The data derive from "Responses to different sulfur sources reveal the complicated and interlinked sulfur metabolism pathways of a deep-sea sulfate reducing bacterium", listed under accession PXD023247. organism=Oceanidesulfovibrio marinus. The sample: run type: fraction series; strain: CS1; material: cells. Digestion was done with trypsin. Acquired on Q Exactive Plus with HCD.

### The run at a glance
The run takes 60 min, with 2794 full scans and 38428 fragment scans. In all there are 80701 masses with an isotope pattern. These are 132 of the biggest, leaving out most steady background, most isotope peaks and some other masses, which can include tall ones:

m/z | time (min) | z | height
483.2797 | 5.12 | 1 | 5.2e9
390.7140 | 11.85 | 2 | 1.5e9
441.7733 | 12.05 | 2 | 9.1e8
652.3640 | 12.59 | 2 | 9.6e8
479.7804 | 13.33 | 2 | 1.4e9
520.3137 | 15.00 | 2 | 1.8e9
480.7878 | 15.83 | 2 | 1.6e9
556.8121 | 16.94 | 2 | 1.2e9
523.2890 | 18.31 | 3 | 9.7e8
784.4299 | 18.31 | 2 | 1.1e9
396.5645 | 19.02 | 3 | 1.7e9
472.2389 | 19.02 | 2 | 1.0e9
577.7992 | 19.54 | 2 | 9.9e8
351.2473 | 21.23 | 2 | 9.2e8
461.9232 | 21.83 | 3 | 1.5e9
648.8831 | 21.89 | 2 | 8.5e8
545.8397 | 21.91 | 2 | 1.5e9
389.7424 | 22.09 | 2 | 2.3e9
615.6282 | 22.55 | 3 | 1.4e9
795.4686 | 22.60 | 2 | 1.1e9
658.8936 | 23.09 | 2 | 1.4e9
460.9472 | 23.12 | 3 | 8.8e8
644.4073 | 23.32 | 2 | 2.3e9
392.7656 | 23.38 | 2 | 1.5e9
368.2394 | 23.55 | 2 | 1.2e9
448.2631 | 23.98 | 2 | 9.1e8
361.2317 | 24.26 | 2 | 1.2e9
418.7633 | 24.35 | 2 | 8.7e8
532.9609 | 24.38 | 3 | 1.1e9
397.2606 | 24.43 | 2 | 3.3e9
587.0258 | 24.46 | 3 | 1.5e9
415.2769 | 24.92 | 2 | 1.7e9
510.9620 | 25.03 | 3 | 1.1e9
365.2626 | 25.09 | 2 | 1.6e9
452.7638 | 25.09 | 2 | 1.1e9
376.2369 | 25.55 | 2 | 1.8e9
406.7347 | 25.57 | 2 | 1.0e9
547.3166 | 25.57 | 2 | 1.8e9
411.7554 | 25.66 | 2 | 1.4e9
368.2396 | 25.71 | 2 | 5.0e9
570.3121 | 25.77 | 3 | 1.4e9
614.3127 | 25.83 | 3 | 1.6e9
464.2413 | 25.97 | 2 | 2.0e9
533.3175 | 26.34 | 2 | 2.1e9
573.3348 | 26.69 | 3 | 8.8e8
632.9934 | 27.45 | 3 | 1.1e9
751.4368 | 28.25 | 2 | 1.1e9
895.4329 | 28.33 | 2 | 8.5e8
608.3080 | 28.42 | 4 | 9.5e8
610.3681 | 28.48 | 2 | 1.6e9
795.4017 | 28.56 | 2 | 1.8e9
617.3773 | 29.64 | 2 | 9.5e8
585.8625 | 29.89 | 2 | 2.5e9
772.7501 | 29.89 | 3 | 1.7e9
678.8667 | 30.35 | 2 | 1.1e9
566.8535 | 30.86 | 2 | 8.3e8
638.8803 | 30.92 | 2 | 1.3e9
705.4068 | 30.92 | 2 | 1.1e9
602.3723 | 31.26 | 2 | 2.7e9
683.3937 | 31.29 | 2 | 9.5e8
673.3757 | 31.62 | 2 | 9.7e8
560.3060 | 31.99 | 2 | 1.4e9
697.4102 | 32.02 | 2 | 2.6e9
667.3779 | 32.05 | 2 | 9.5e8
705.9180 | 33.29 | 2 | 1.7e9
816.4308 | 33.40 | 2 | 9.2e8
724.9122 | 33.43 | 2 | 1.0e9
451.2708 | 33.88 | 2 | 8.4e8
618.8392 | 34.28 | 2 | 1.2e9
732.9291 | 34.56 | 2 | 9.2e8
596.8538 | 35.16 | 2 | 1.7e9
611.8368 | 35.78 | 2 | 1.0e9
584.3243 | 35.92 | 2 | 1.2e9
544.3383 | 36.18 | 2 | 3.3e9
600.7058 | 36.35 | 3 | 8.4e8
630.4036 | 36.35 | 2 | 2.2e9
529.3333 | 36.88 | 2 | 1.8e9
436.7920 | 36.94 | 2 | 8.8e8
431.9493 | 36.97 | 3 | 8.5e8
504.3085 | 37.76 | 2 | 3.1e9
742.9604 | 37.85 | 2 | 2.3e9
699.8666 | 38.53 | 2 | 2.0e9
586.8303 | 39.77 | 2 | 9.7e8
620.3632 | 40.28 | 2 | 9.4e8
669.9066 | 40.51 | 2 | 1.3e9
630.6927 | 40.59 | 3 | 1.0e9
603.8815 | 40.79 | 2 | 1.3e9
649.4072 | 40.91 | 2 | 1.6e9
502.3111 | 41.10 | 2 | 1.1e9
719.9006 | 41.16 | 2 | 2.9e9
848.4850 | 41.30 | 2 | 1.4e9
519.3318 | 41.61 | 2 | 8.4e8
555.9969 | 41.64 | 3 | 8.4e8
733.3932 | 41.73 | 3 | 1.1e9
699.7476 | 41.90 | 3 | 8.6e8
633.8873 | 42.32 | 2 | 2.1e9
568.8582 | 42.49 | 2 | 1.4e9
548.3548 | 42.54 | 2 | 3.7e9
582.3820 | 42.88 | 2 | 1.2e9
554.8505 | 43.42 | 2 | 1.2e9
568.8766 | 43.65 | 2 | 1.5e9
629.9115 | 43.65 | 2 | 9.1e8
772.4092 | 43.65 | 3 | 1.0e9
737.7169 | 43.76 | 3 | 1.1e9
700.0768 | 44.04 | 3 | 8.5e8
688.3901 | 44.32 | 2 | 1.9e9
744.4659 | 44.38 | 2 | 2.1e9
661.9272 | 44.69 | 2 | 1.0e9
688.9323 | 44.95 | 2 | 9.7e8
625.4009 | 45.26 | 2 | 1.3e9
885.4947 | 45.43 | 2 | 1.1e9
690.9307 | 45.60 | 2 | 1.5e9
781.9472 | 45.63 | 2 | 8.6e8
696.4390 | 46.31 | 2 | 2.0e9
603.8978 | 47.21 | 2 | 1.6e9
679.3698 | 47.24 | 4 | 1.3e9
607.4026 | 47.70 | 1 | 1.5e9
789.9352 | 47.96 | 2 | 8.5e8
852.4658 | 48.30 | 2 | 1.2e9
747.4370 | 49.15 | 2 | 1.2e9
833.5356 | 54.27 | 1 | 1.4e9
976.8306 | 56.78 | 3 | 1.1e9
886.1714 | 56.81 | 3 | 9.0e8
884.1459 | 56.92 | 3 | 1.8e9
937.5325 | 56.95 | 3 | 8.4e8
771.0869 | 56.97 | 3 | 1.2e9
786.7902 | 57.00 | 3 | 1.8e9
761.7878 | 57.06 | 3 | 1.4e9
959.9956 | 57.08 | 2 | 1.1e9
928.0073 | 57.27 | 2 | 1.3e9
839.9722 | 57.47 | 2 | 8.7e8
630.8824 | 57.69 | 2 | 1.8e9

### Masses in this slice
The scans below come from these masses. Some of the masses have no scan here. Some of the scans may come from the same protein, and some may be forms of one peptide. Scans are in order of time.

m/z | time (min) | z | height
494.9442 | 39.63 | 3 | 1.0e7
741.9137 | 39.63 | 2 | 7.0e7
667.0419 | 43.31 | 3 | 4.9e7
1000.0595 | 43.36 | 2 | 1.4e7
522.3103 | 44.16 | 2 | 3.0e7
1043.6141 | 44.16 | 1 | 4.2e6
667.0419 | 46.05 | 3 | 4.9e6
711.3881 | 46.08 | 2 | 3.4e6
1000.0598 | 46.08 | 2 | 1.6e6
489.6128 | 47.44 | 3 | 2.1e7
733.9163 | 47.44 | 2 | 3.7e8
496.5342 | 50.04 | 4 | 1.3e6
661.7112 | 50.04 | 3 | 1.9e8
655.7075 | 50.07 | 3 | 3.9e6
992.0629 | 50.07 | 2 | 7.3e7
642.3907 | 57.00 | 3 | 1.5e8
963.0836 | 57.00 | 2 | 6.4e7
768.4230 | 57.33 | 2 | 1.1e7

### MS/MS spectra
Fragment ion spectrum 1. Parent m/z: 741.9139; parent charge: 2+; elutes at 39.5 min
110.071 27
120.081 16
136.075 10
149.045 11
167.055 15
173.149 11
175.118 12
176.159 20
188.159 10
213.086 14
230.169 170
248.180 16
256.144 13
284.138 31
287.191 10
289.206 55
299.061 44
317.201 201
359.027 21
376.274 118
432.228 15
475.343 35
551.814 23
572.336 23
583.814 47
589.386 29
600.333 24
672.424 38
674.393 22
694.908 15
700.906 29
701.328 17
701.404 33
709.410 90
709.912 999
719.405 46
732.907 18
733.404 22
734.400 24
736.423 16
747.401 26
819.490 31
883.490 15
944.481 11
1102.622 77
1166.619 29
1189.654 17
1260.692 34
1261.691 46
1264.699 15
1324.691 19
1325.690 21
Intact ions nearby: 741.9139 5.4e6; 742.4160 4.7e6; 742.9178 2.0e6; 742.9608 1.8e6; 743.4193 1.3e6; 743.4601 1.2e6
Fragment matches: {"120.081": "Imm-F", "230.169": "tag ion", "289.206": "a1", "317.201": "b1", "376.274": "y1", "475.343": "y2", "551.814": "y7-64^2", "572.336": "a3", "583.814": "y7^2", "589.386": "y3", "600.333": "b3", "672.424": "y4-64", "709.912": "p-64^2", "719.405": "a4", "732.907": "p-18^2", "733.404": "p-17^2", "736.423": "y4", "747.401": "b4", "819.490": "y5-64", "883.490": "y5", "944.481": "b6-64", "1102.622": "y7-64", "1166.619": "y7"}
ID: (tmt)-SPWFM(ox)NVK(tmt) (confidence 0.99)
Protein: 2Fe-2S iron-sulfur cluster binding domain-containing protein (E8L03_11880, A0ABX6NH41)

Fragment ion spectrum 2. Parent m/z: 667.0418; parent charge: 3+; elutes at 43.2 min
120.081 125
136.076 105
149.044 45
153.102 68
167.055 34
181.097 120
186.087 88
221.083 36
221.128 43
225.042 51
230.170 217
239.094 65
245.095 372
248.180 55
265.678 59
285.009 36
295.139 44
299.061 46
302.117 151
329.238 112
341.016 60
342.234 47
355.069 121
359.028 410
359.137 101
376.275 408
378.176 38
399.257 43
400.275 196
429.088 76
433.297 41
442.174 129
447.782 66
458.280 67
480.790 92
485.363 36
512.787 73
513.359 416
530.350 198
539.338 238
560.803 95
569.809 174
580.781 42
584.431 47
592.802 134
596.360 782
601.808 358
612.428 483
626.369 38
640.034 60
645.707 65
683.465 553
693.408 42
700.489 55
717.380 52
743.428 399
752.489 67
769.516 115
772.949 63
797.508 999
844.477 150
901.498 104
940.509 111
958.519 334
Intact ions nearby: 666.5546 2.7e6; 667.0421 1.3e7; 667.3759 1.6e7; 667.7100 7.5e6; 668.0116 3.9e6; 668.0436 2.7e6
Fragment matches: {"120.081": "Imm-F", "136.076": "Imm-Y", "186.087": "internal AN", "230.170": "tag ion", "245.095": "internal PM(ox)", "302.117": "internal PM(ox)G", "329.238": "b1", "359.137": "internal NPM(ox)", "376.275": "y1", "400.275": "b2", "485.363": "a3", "513.359": "b3", "539.338": "y2", "569.809": "y9-64^2", "584.431": "a4", "592.802": "y9-18^2", "596.360": "y3", "601.808": "y9^2", "612.428": "b4", "645.707": "p-64^3", "683.465": "b5", "743.428": "y4", "769.516": "a6", "797.508": "b6", "844.477": "y5", "901.498": "y6", "940.509": "y7-18", "958.519": "y7"}
ID: (tmt)-VALVANPM(ox)GGTFGYK(tmt) (confidence 0.99)
Protein: 2Fe-2S iron-sulfur cluster binding domain-containing protein (E8L03_11880, A0ABX6NH41)

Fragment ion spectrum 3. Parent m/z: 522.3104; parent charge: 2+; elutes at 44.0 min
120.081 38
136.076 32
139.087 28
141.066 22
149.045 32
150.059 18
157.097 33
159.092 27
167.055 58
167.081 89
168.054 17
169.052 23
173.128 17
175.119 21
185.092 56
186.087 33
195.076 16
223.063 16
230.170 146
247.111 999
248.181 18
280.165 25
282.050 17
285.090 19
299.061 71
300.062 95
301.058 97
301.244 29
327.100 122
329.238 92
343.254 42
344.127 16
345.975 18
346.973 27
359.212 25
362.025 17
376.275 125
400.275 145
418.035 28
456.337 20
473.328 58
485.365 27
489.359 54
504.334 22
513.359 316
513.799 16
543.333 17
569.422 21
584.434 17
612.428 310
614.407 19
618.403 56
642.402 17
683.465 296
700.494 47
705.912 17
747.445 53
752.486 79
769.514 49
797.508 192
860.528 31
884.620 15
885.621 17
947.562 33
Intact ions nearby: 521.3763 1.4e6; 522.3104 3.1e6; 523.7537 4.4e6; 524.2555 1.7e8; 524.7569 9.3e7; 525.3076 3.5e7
Relative to scan 2, this peptide measures about 955.50 Da lighter. Shared peaks include that scan's b1, b2, b3, b4, b5 and b6.
Fragment matches: {"150.059": "y1", "186.087": "internal AN", "230.170": "tag ion", "247.111": "y2", "301.244": "a1", "329.238": "b1", "344.127": "y3-17", "400.275": "b2", "485.365": "a3", "513.359": "b3", "513.799": "p-17^2", "584.434": "a4", "612.428": "b4", "683.465": "b5", "769.514": "a6", "797.508": "b6"}
ID: (tmt)-VALVANPM (confidence 0.99)
Protein: 2Fe-2S iron-sulfur cluster binding domain-containing protein (E8L03_11880, A0ABX6NH41)

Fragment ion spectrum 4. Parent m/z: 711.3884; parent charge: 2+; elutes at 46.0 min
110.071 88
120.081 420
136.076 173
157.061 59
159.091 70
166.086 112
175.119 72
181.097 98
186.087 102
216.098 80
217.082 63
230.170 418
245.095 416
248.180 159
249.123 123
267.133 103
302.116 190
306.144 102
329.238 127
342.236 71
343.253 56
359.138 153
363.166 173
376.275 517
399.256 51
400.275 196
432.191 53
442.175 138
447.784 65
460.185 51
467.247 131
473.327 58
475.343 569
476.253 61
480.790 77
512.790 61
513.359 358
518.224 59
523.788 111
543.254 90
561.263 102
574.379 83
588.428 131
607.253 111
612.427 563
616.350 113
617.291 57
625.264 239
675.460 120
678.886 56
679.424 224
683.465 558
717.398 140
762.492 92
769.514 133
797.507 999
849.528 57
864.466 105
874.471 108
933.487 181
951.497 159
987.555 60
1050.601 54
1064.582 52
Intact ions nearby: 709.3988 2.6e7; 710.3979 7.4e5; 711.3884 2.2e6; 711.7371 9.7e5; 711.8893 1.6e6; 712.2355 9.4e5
Compared with scan 2, this peptide measures about 577.34 Da lighter. The peaks in common include scan 2's b1, b2, b3, b4, b5 and b6. Moved by the same mass: that scan's y4 to 166.086 (y1 here), y5 to 267.133 (y2 here).
Fragment matches: {"120.081": "Imm-F", "166.086": "y1", "216.098": "internal GGT", "230.170": "tag ion", "249.123": "y2-18", "267.133": "y2", "302.116": "internal PM(ox)G", "306.144": "y3-18", "329.238": "b1", "359.138": "internal NPM(ox)", "363.166": "y4-18", "400.275": "b2", "460.185": "internal PM(ox)GGT", "513.359": "b3", "561.263": "y6-64", "607.253": "y6-18", "612.427": "b4", "625.264": "y6", "683.465": "b5", "769.514": "a6", "797.507": "b6"}
ID: (tmt)-VALVANPM(ox)GGTF (confidence 0.99)
Protein: 2Fe-2S iron-sulfur cluster binding domain-containing protein (E8L03_11880, A0ABX6NH41)

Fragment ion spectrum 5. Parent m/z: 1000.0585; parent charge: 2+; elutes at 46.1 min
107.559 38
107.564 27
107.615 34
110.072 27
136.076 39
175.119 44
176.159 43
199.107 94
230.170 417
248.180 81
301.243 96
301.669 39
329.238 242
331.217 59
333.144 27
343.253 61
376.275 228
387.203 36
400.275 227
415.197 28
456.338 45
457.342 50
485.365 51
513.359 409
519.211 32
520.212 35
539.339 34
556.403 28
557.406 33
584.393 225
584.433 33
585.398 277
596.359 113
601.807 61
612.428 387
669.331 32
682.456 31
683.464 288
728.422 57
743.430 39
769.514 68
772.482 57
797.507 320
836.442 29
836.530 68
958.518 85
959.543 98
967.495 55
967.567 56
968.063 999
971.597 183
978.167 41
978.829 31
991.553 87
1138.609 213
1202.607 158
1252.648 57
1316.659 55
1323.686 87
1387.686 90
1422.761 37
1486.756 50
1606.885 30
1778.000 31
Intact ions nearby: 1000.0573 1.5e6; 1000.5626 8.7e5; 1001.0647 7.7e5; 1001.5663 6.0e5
Same neutral mass as scan 2, at another charge, but 3 min later. Recurring here: that scan's b5, b6, y1, y2, y3, y4, y7 and y9^2.
Fragment matches: {"136.076": "Imm-Y", "230.170": "tag ion", "301.243": "a1", "329.238": "b1", "376.275": "y1", "400.275": "b2", "485.365": "a3", "513.359": "b3", "539.339": "y2", "584.433": "a4", "596.359": "y3", "601.807": "y9^2", "612.428": "b4", "683.464": "b5", "743.430": "y4", "769.514": "a6", "797.507": "b6", "958.518": "y7", "968.063": "p-64^2", "1138.609": "b10-17", "1202.607": "y9", "1252.648": "y10-64", "1316.659": "y10", "1323.686": "y11-64", "1387.686": "y11", "1422.761": "y12-64", "1486.756": "y12", "1606.885": "y14-64"}
ID: (tmt)-VALVANPM(ox)GGTFGYK(tmt) (confidence 0.99)
Protein: 2Fe-2S iron-sulfur cluster binding domain-containing protein (E8L03_11880, A0ABX6NH41)

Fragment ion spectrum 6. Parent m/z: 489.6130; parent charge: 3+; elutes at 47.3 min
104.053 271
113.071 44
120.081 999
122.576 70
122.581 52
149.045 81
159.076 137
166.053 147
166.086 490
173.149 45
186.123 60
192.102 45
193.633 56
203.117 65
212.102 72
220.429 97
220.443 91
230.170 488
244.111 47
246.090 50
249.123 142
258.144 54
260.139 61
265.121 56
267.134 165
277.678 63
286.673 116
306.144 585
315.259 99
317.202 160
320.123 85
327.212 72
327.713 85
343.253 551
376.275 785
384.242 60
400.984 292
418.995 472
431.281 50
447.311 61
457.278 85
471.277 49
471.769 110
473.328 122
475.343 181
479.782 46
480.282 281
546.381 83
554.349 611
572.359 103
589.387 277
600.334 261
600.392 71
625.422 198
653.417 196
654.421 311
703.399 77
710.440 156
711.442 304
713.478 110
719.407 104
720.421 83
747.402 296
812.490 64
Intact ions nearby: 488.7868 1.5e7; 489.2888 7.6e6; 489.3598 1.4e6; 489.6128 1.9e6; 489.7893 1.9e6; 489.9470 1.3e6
Compared with scan 1, this peptide measures about 16.00 Da lighter. Shared peaks include scan 1's b1, b3, b4, y1, y2 and y3. Moved by the same mass: scan 1's y4 to 720.421.
Fragment matches: {"104.053": "Imm-M", "120.081": "Imm-F", "230.170": "tag ion", "317.202": "b1", "376.275": "y1", "475.343": "y2", "572.359": "y3-17", "589.387": "y3", "600.334": "b3", "703.399": "y4-17", "719.407": "a4", "720.421": "y4", "747.402": "b4"}
ID: (tmt)-SPWFMNVK(tmt) (confidence 0.99)
Protein: 2Fe-2S iron-sulfur cluster binding domain-containing protein (E8L03_11880, A0ABX6NH41)

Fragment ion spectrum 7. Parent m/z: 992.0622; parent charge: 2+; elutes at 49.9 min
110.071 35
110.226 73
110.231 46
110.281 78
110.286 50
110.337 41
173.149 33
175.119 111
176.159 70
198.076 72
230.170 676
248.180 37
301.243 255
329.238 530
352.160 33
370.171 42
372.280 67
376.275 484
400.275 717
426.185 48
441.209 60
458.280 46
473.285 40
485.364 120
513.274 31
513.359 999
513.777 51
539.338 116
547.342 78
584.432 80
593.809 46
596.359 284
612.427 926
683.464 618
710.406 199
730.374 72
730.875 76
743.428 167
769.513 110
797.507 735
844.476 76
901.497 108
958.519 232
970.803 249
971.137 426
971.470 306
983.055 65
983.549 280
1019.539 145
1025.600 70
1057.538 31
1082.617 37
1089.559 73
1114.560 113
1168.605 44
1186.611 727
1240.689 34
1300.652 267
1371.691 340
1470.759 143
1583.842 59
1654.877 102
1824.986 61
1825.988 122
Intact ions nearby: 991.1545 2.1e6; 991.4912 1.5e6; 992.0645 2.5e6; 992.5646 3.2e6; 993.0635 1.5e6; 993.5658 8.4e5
Compared with scan 5, this peptide measures about 15.99 Da lighter. Shared peaks include that scan's b4, b5, b6, y1, y2, y3, y4 and y7. Moved by the same mass, divided by the ion's charge: scan 5's y9 to 1186.611, y9^2 to 593.809, y10 to 1300.652, y11 to 1371.691, y12 to 1470.759.
Fragment matches: {"230.170": "tag ion", "301.243": "a1", "329.238": "b1", "372.280": "a2", "376.275": "y1", "400.275": "b2", "485.364": "a3", "513.359": "b3", "539.338": "y2", "584.432": "a4", "593.809": "y9^2", "596.359": "y3", "612.427": "b4", "683.464": "b5", "743.428": "y4", "769.513": "a6", "797.507": "b6", "844.476": "y5", "901.497": "y6", "958.519": "y7", "983.055": "p-18^2", "983.549": "p-17^2", "1025.600": "b8", "1082.617": "b9", "1089.559": "y8", "1168.605": "y9-18", "1186.611": "y9", "1240.689": "b11", "1300.652": "y10", "1371.691": "y11", "1470.759": "y12", "1583.842": "y13", "1654.877": "y14"}
ID: (tmt)-VALVANPMGGTFGYK(tmt) (confidence 0.99)
Protein: 2Fe-2S iron-sulfur cluster binding domain-containing protein (E8L03_11880, A0ABX6NH41)

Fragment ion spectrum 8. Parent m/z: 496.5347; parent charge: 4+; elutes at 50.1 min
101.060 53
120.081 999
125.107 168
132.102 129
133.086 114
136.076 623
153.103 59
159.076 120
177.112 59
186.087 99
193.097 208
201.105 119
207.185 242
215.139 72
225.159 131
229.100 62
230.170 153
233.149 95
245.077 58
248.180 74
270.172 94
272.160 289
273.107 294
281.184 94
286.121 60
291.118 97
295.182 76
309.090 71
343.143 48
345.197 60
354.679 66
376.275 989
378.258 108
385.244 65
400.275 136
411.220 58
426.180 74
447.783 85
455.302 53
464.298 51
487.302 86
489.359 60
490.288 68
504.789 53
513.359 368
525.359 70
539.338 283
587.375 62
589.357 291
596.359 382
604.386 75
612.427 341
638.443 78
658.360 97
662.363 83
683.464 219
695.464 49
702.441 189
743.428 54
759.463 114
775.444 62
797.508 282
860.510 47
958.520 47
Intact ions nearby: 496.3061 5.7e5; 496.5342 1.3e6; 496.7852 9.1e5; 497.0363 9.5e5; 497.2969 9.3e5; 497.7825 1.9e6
Same neutral mass as scan 7, in a different charge state and at about the same time. Shared peaks include scan 7's b4, b5, b6, y1, y2, y3, y4 and y7.
Fragment matches: {"120.081": "Imm-F", "136.076": "Imm-Y", "159.076": "internal GT", "186.087": "internal AN", "201.105": "internal PM-28", "229.100": "internal PM", "230.170": "tag ion", "270.172": "y2^2", "286.121": "internal PMG", "343.143": "internal NPM", "376.275": "y1", "400.275": "b2", "513.359": "b3", "539.338": "y2", "596.359": "y3", "612.427": "b4", "683.464": "b5", "743.428": "y4", "797.508": "b6", "958.520": "y7"}
ID: (tmt)-VALVANPMGGTFGYK(tmt) (confidence 0.99)
Protein: 2Fe-2S iron-sulfur cluster binding domain-containing protein (E8L03_11880, A0ABX6NH41)

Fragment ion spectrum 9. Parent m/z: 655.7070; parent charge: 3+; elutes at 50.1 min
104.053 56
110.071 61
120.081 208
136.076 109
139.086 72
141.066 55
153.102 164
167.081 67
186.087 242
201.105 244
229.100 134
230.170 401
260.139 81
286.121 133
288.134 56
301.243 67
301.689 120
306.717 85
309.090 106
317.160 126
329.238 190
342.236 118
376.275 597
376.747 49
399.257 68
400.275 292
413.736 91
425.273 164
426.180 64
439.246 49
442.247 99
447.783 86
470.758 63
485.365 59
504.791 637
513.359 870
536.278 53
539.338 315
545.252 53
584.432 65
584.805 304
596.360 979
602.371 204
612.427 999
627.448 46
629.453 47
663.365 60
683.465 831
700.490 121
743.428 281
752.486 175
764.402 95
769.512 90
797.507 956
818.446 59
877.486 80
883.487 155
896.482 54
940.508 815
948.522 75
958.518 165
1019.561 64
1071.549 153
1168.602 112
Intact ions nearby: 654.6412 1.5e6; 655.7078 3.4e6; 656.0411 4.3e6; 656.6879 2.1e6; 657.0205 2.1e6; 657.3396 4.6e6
Compared with scan 8, the neutral mass is about 18.01 Da lighter. Shared peaks include scan 8's b3, b4, b5, b6, y1, y2, y3 and y4. Shifted by that mass: that scan's y7 to 940.508.
Fragment matches: {"104.053": "Imm-M", "120.081": "Imm-F", "136.076": "Imm-Y", "141.066": "internal GT(-h2o)", "186.087": "internal AN", "201.105": "internal PM-28", "229.100": "internal PM", "230.170": "tag ion", "286.121": "internal PMG", "288.134": "internal GT(-h2o)F", "301.243": "a1", "329.238": "b1", "376.275": "y1", "400.275": "b2", "413.736": "y5^2", "426.180": "internal PMGGT(-h2o)", "442.247": "y6^2", "470.758": "y7^2", "485.365": "a3", "513.359": "b3", "536.278": "y8^2", "539.338": "y2", "584.432": "a4", "584.805": "y9^2", "596.360": "y3", "612.427": "b4", "683.465": "b5", "743.428": "y4", "769.512": "a6", "797.507": "b6", "883.487": "y6", "940.508": "y7", "1071.549": "y8", "1168.602": "y9"}
ID: (tmt)-VALVANPMGGT(-h2o)FGYK(tmt) (confidence 0.90)
Protein: 2Fe-2S iron-sulfur cluster binding domain-containing protein (E8L03_11880, A0ABX6NH41)

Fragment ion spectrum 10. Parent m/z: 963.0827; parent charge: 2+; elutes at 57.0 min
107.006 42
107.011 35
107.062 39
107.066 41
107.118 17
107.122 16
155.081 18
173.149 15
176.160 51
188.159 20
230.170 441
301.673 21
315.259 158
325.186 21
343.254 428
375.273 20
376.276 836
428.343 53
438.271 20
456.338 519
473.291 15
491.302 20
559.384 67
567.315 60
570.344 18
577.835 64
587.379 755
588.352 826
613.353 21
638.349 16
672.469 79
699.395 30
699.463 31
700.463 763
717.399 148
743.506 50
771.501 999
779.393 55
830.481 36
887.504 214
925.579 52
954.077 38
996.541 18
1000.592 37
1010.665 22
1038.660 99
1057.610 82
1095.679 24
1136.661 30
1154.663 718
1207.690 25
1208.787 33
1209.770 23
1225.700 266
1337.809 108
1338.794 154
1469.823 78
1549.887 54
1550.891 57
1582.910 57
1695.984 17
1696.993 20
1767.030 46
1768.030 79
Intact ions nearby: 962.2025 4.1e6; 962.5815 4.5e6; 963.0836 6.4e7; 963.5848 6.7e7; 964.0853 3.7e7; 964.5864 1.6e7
Fragment matches: {"155.081": "internal PG", "230.170": "tag ion", "315.259": "a1", "325.186": "internal PGIG", "343.254": "b1", "376.276": "y1", "428.343": "a2", "438.271": "internal PGIGL", "456.338": "b2", "473.291": "y2-18", "491.302": "y2", "559.384": "a3", "567.315": "internal PGIGLE", "570.344": "y3-18", "577.835": "y9^2", "587.379": "b3", "588.352": "y3", "613.353": "y10^2", "672.469": "a4", "699.395": "y4-18", "700.463": "b4", "717.399": "y4", "743.506": "a5", "771.501": "b5", "830.481": "y5", "887.504": "y6", "925.579": "b7", "954.077": "p-18^2", "1000.592": "y7", "1010.665": "a8", "1038.660": "b8", "1057.610": "y8", "1095.679": "b9", "1136.661": "y9-18", "1154.663": "y9", "1207.690": "y10-18", "1225.700": "y10", "1337.809": "b11", "1338.794": "y11", "1469.823": "y12", "1549.887": "b13", "1550.891": "b13+i", "1582.910": "y13"}
ID: (tmt)-LLMIAPGIGLEPDK(tmt) (confidence 0.99)
Protein: 2Fe-2S iron-sulfur cluster binding domain-containing protein (E8L03_11880, A0ABX6NH41)

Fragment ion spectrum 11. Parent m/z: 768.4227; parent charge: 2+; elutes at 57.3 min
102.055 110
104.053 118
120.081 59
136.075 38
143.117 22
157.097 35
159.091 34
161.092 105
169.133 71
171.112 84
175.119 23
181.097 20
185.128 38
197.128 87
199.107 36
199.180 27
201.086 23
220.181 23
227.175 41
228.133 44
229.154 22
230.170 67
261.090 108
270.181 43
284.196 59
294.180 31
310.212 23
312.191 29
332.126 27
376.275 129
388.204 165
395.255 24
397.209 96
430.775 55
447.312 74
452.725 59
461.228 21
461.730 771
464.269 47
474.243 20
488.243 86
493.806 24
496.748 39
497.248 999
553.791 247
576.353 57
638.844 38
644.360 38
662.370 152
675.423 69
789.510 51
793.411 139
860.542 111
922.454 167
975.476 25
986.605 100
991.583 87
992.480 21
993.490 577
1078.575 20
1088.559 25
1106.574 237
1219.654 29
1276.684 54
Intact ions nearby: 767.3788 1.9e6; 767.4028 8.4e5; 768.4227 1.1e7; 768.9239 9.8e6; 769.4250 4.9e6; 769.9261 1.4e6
Fragment matches: {"102.055": "Imm-E", "104.053": "Imm-M", "120.081": "Imm-F", "161.092": "y2", "228.133": "internal GVA", "230.170": "tag ion", "270.181": "internal LGV", "284.196": "internal LLG", "332.126": "internal MEA", "464.269": "b2", "644.360": "b4-18", "662.370": "b4", "793.411": "b5", "922.454": "b6", "975.476": "b7-18", "993.490": "b7", "1078.575": "a8", "1088.559": "b8-18", "1106.574": "b8", "1219.654": "b9", "1276.684": "b10"}
ID: (tmt)-FSPTMEALLGVAA (confidence 0.99)
Protein: 2Fe-2S iron-sulfur cluster binding domain-containing protein (E8L03_11880, A0ABX6NH41)

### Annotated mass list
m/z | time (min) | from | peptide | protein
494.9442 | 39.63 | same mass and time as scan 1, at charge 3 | (tmt)-SPWFM(ox)NVK(tmt) | 2Fe-2S iron-sulfur cluster binding domain-containing protein (A0ABX6NH41)
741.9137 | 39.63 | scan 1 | (tmt)-SPWFM(ox)NVK(tmt) | 2Fe-2S iron-sulfur cluster binding domain-containing protein (A0ABX6NH41)
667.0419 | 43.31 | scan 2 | (tmt)-VALVANPM(ox)GGTFGYK(tmt) | 2Fe-2S iron-sulfur cluster binding domain-containing protein (A0ABX6NH41)
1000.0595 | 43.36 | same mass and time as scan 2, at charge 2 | (tmt)-VALVANPM(ox)GGTFGYK(tmt) | 2Fe-2S iron-sulfur cluster binding domain-containing protein (A0ABX6NH41)
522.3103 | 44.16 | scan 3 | (tmt)-VALVANPM | 2Fe-2S iron-sulfur cluster binding domain-containing protein (A0ABX6NH41)
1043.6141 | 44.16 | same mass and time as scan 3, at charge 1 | (tmt)-VALVANPM | 2Fe-2S iron-sulfur cluster binding domain-containing protein (A0ABX6NH41)
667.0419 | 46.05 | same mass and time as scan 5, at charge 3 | (tmt)-VALVANPM(ox)GGTFGYK(tmt) | 2Fe-2S iron-sulfur cluster binding domain-containing protein (A0ABX6NH41)
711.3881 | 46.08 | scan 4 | (tmt)-VALVANPM(ox)GGTF | 2Fe-2S iron-sulfur cluster binding domain-containing protein (A0ABX6NH41)
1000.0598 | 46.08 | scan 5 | (tmt)-VALVANPM(ox)GGTFGYK(tmt) | 2Fe-2S iron-sulfur cluster binding domain-containing protein (A0ABX6NH41)
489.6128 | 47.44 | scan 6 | (tmt)-SPWFMNVK(tmt) | 2Fe-2S iron-sulfur cluster binding domain-containing protein (A0ABX6NH41)
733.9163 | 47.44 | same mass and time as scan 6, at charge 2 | (tmt)-SPWFMNVK(tmt) | 2Fe-2S iron-sulfur cluster binding domain-containing protein (A0ABX6NH41)
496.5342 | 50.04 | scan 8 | (tmt)-VALVANPMGGTFGYK(tmt) | 2Fe-2S iron-sulfur cluster binding domain-containing protein (A0ABX6NH41)
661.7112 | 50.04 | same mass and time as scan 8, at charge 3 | (tmt)-VALVANPMGGTFGYK(tmt) | 2Fe-2S iron-sulfur cluster binding domain-containing protein (A0ABX6NH41)
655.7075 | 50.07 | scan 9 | (tmt)-VALVANPMGGT(-h2o)FGYK(tmt) | 2Fe-2S iron-sulfur cluster binding domain-containing protein (A0ABX6NH41)
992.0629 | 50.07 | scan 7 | (tmt)-VALVANPMGGTFGYK(tmt) | 2Fe-2S iron-sulfur cluster binding domain-containing protein (A0ABX6NH41)
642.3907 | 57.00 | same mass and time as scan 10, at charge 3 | (tmt)-LLMIAPGIGLEPDK(tmt) | 2Fe-2S iron-sulfur cluster binding domain-containing protein (A0ABX6NH41)
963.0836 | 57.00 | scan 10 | (tmt)-LLMIAPGIGLEPDK(tmt) | 2Fe-2S iron-sulfur cluster binding domain-containing protein (A0ABX6NH41)
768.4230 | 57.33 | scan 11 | (tmt)-FSPTMEALLGVAA | 2Fe-2S iron-sulfur cluster binding domain-containing protein (A0ABX6NH41)

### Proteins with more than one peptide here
- Scans 1, 2, 3, 4, 5, 6, 7, 8, 9, 10 and 11: 6 peptides of 2Fe-2S iron-sulfur cluster binding domain-containing protein (E8L03_11880, A0ABX6NH41). These scans cover residues 396-437 and 461-468 of its 907 residues.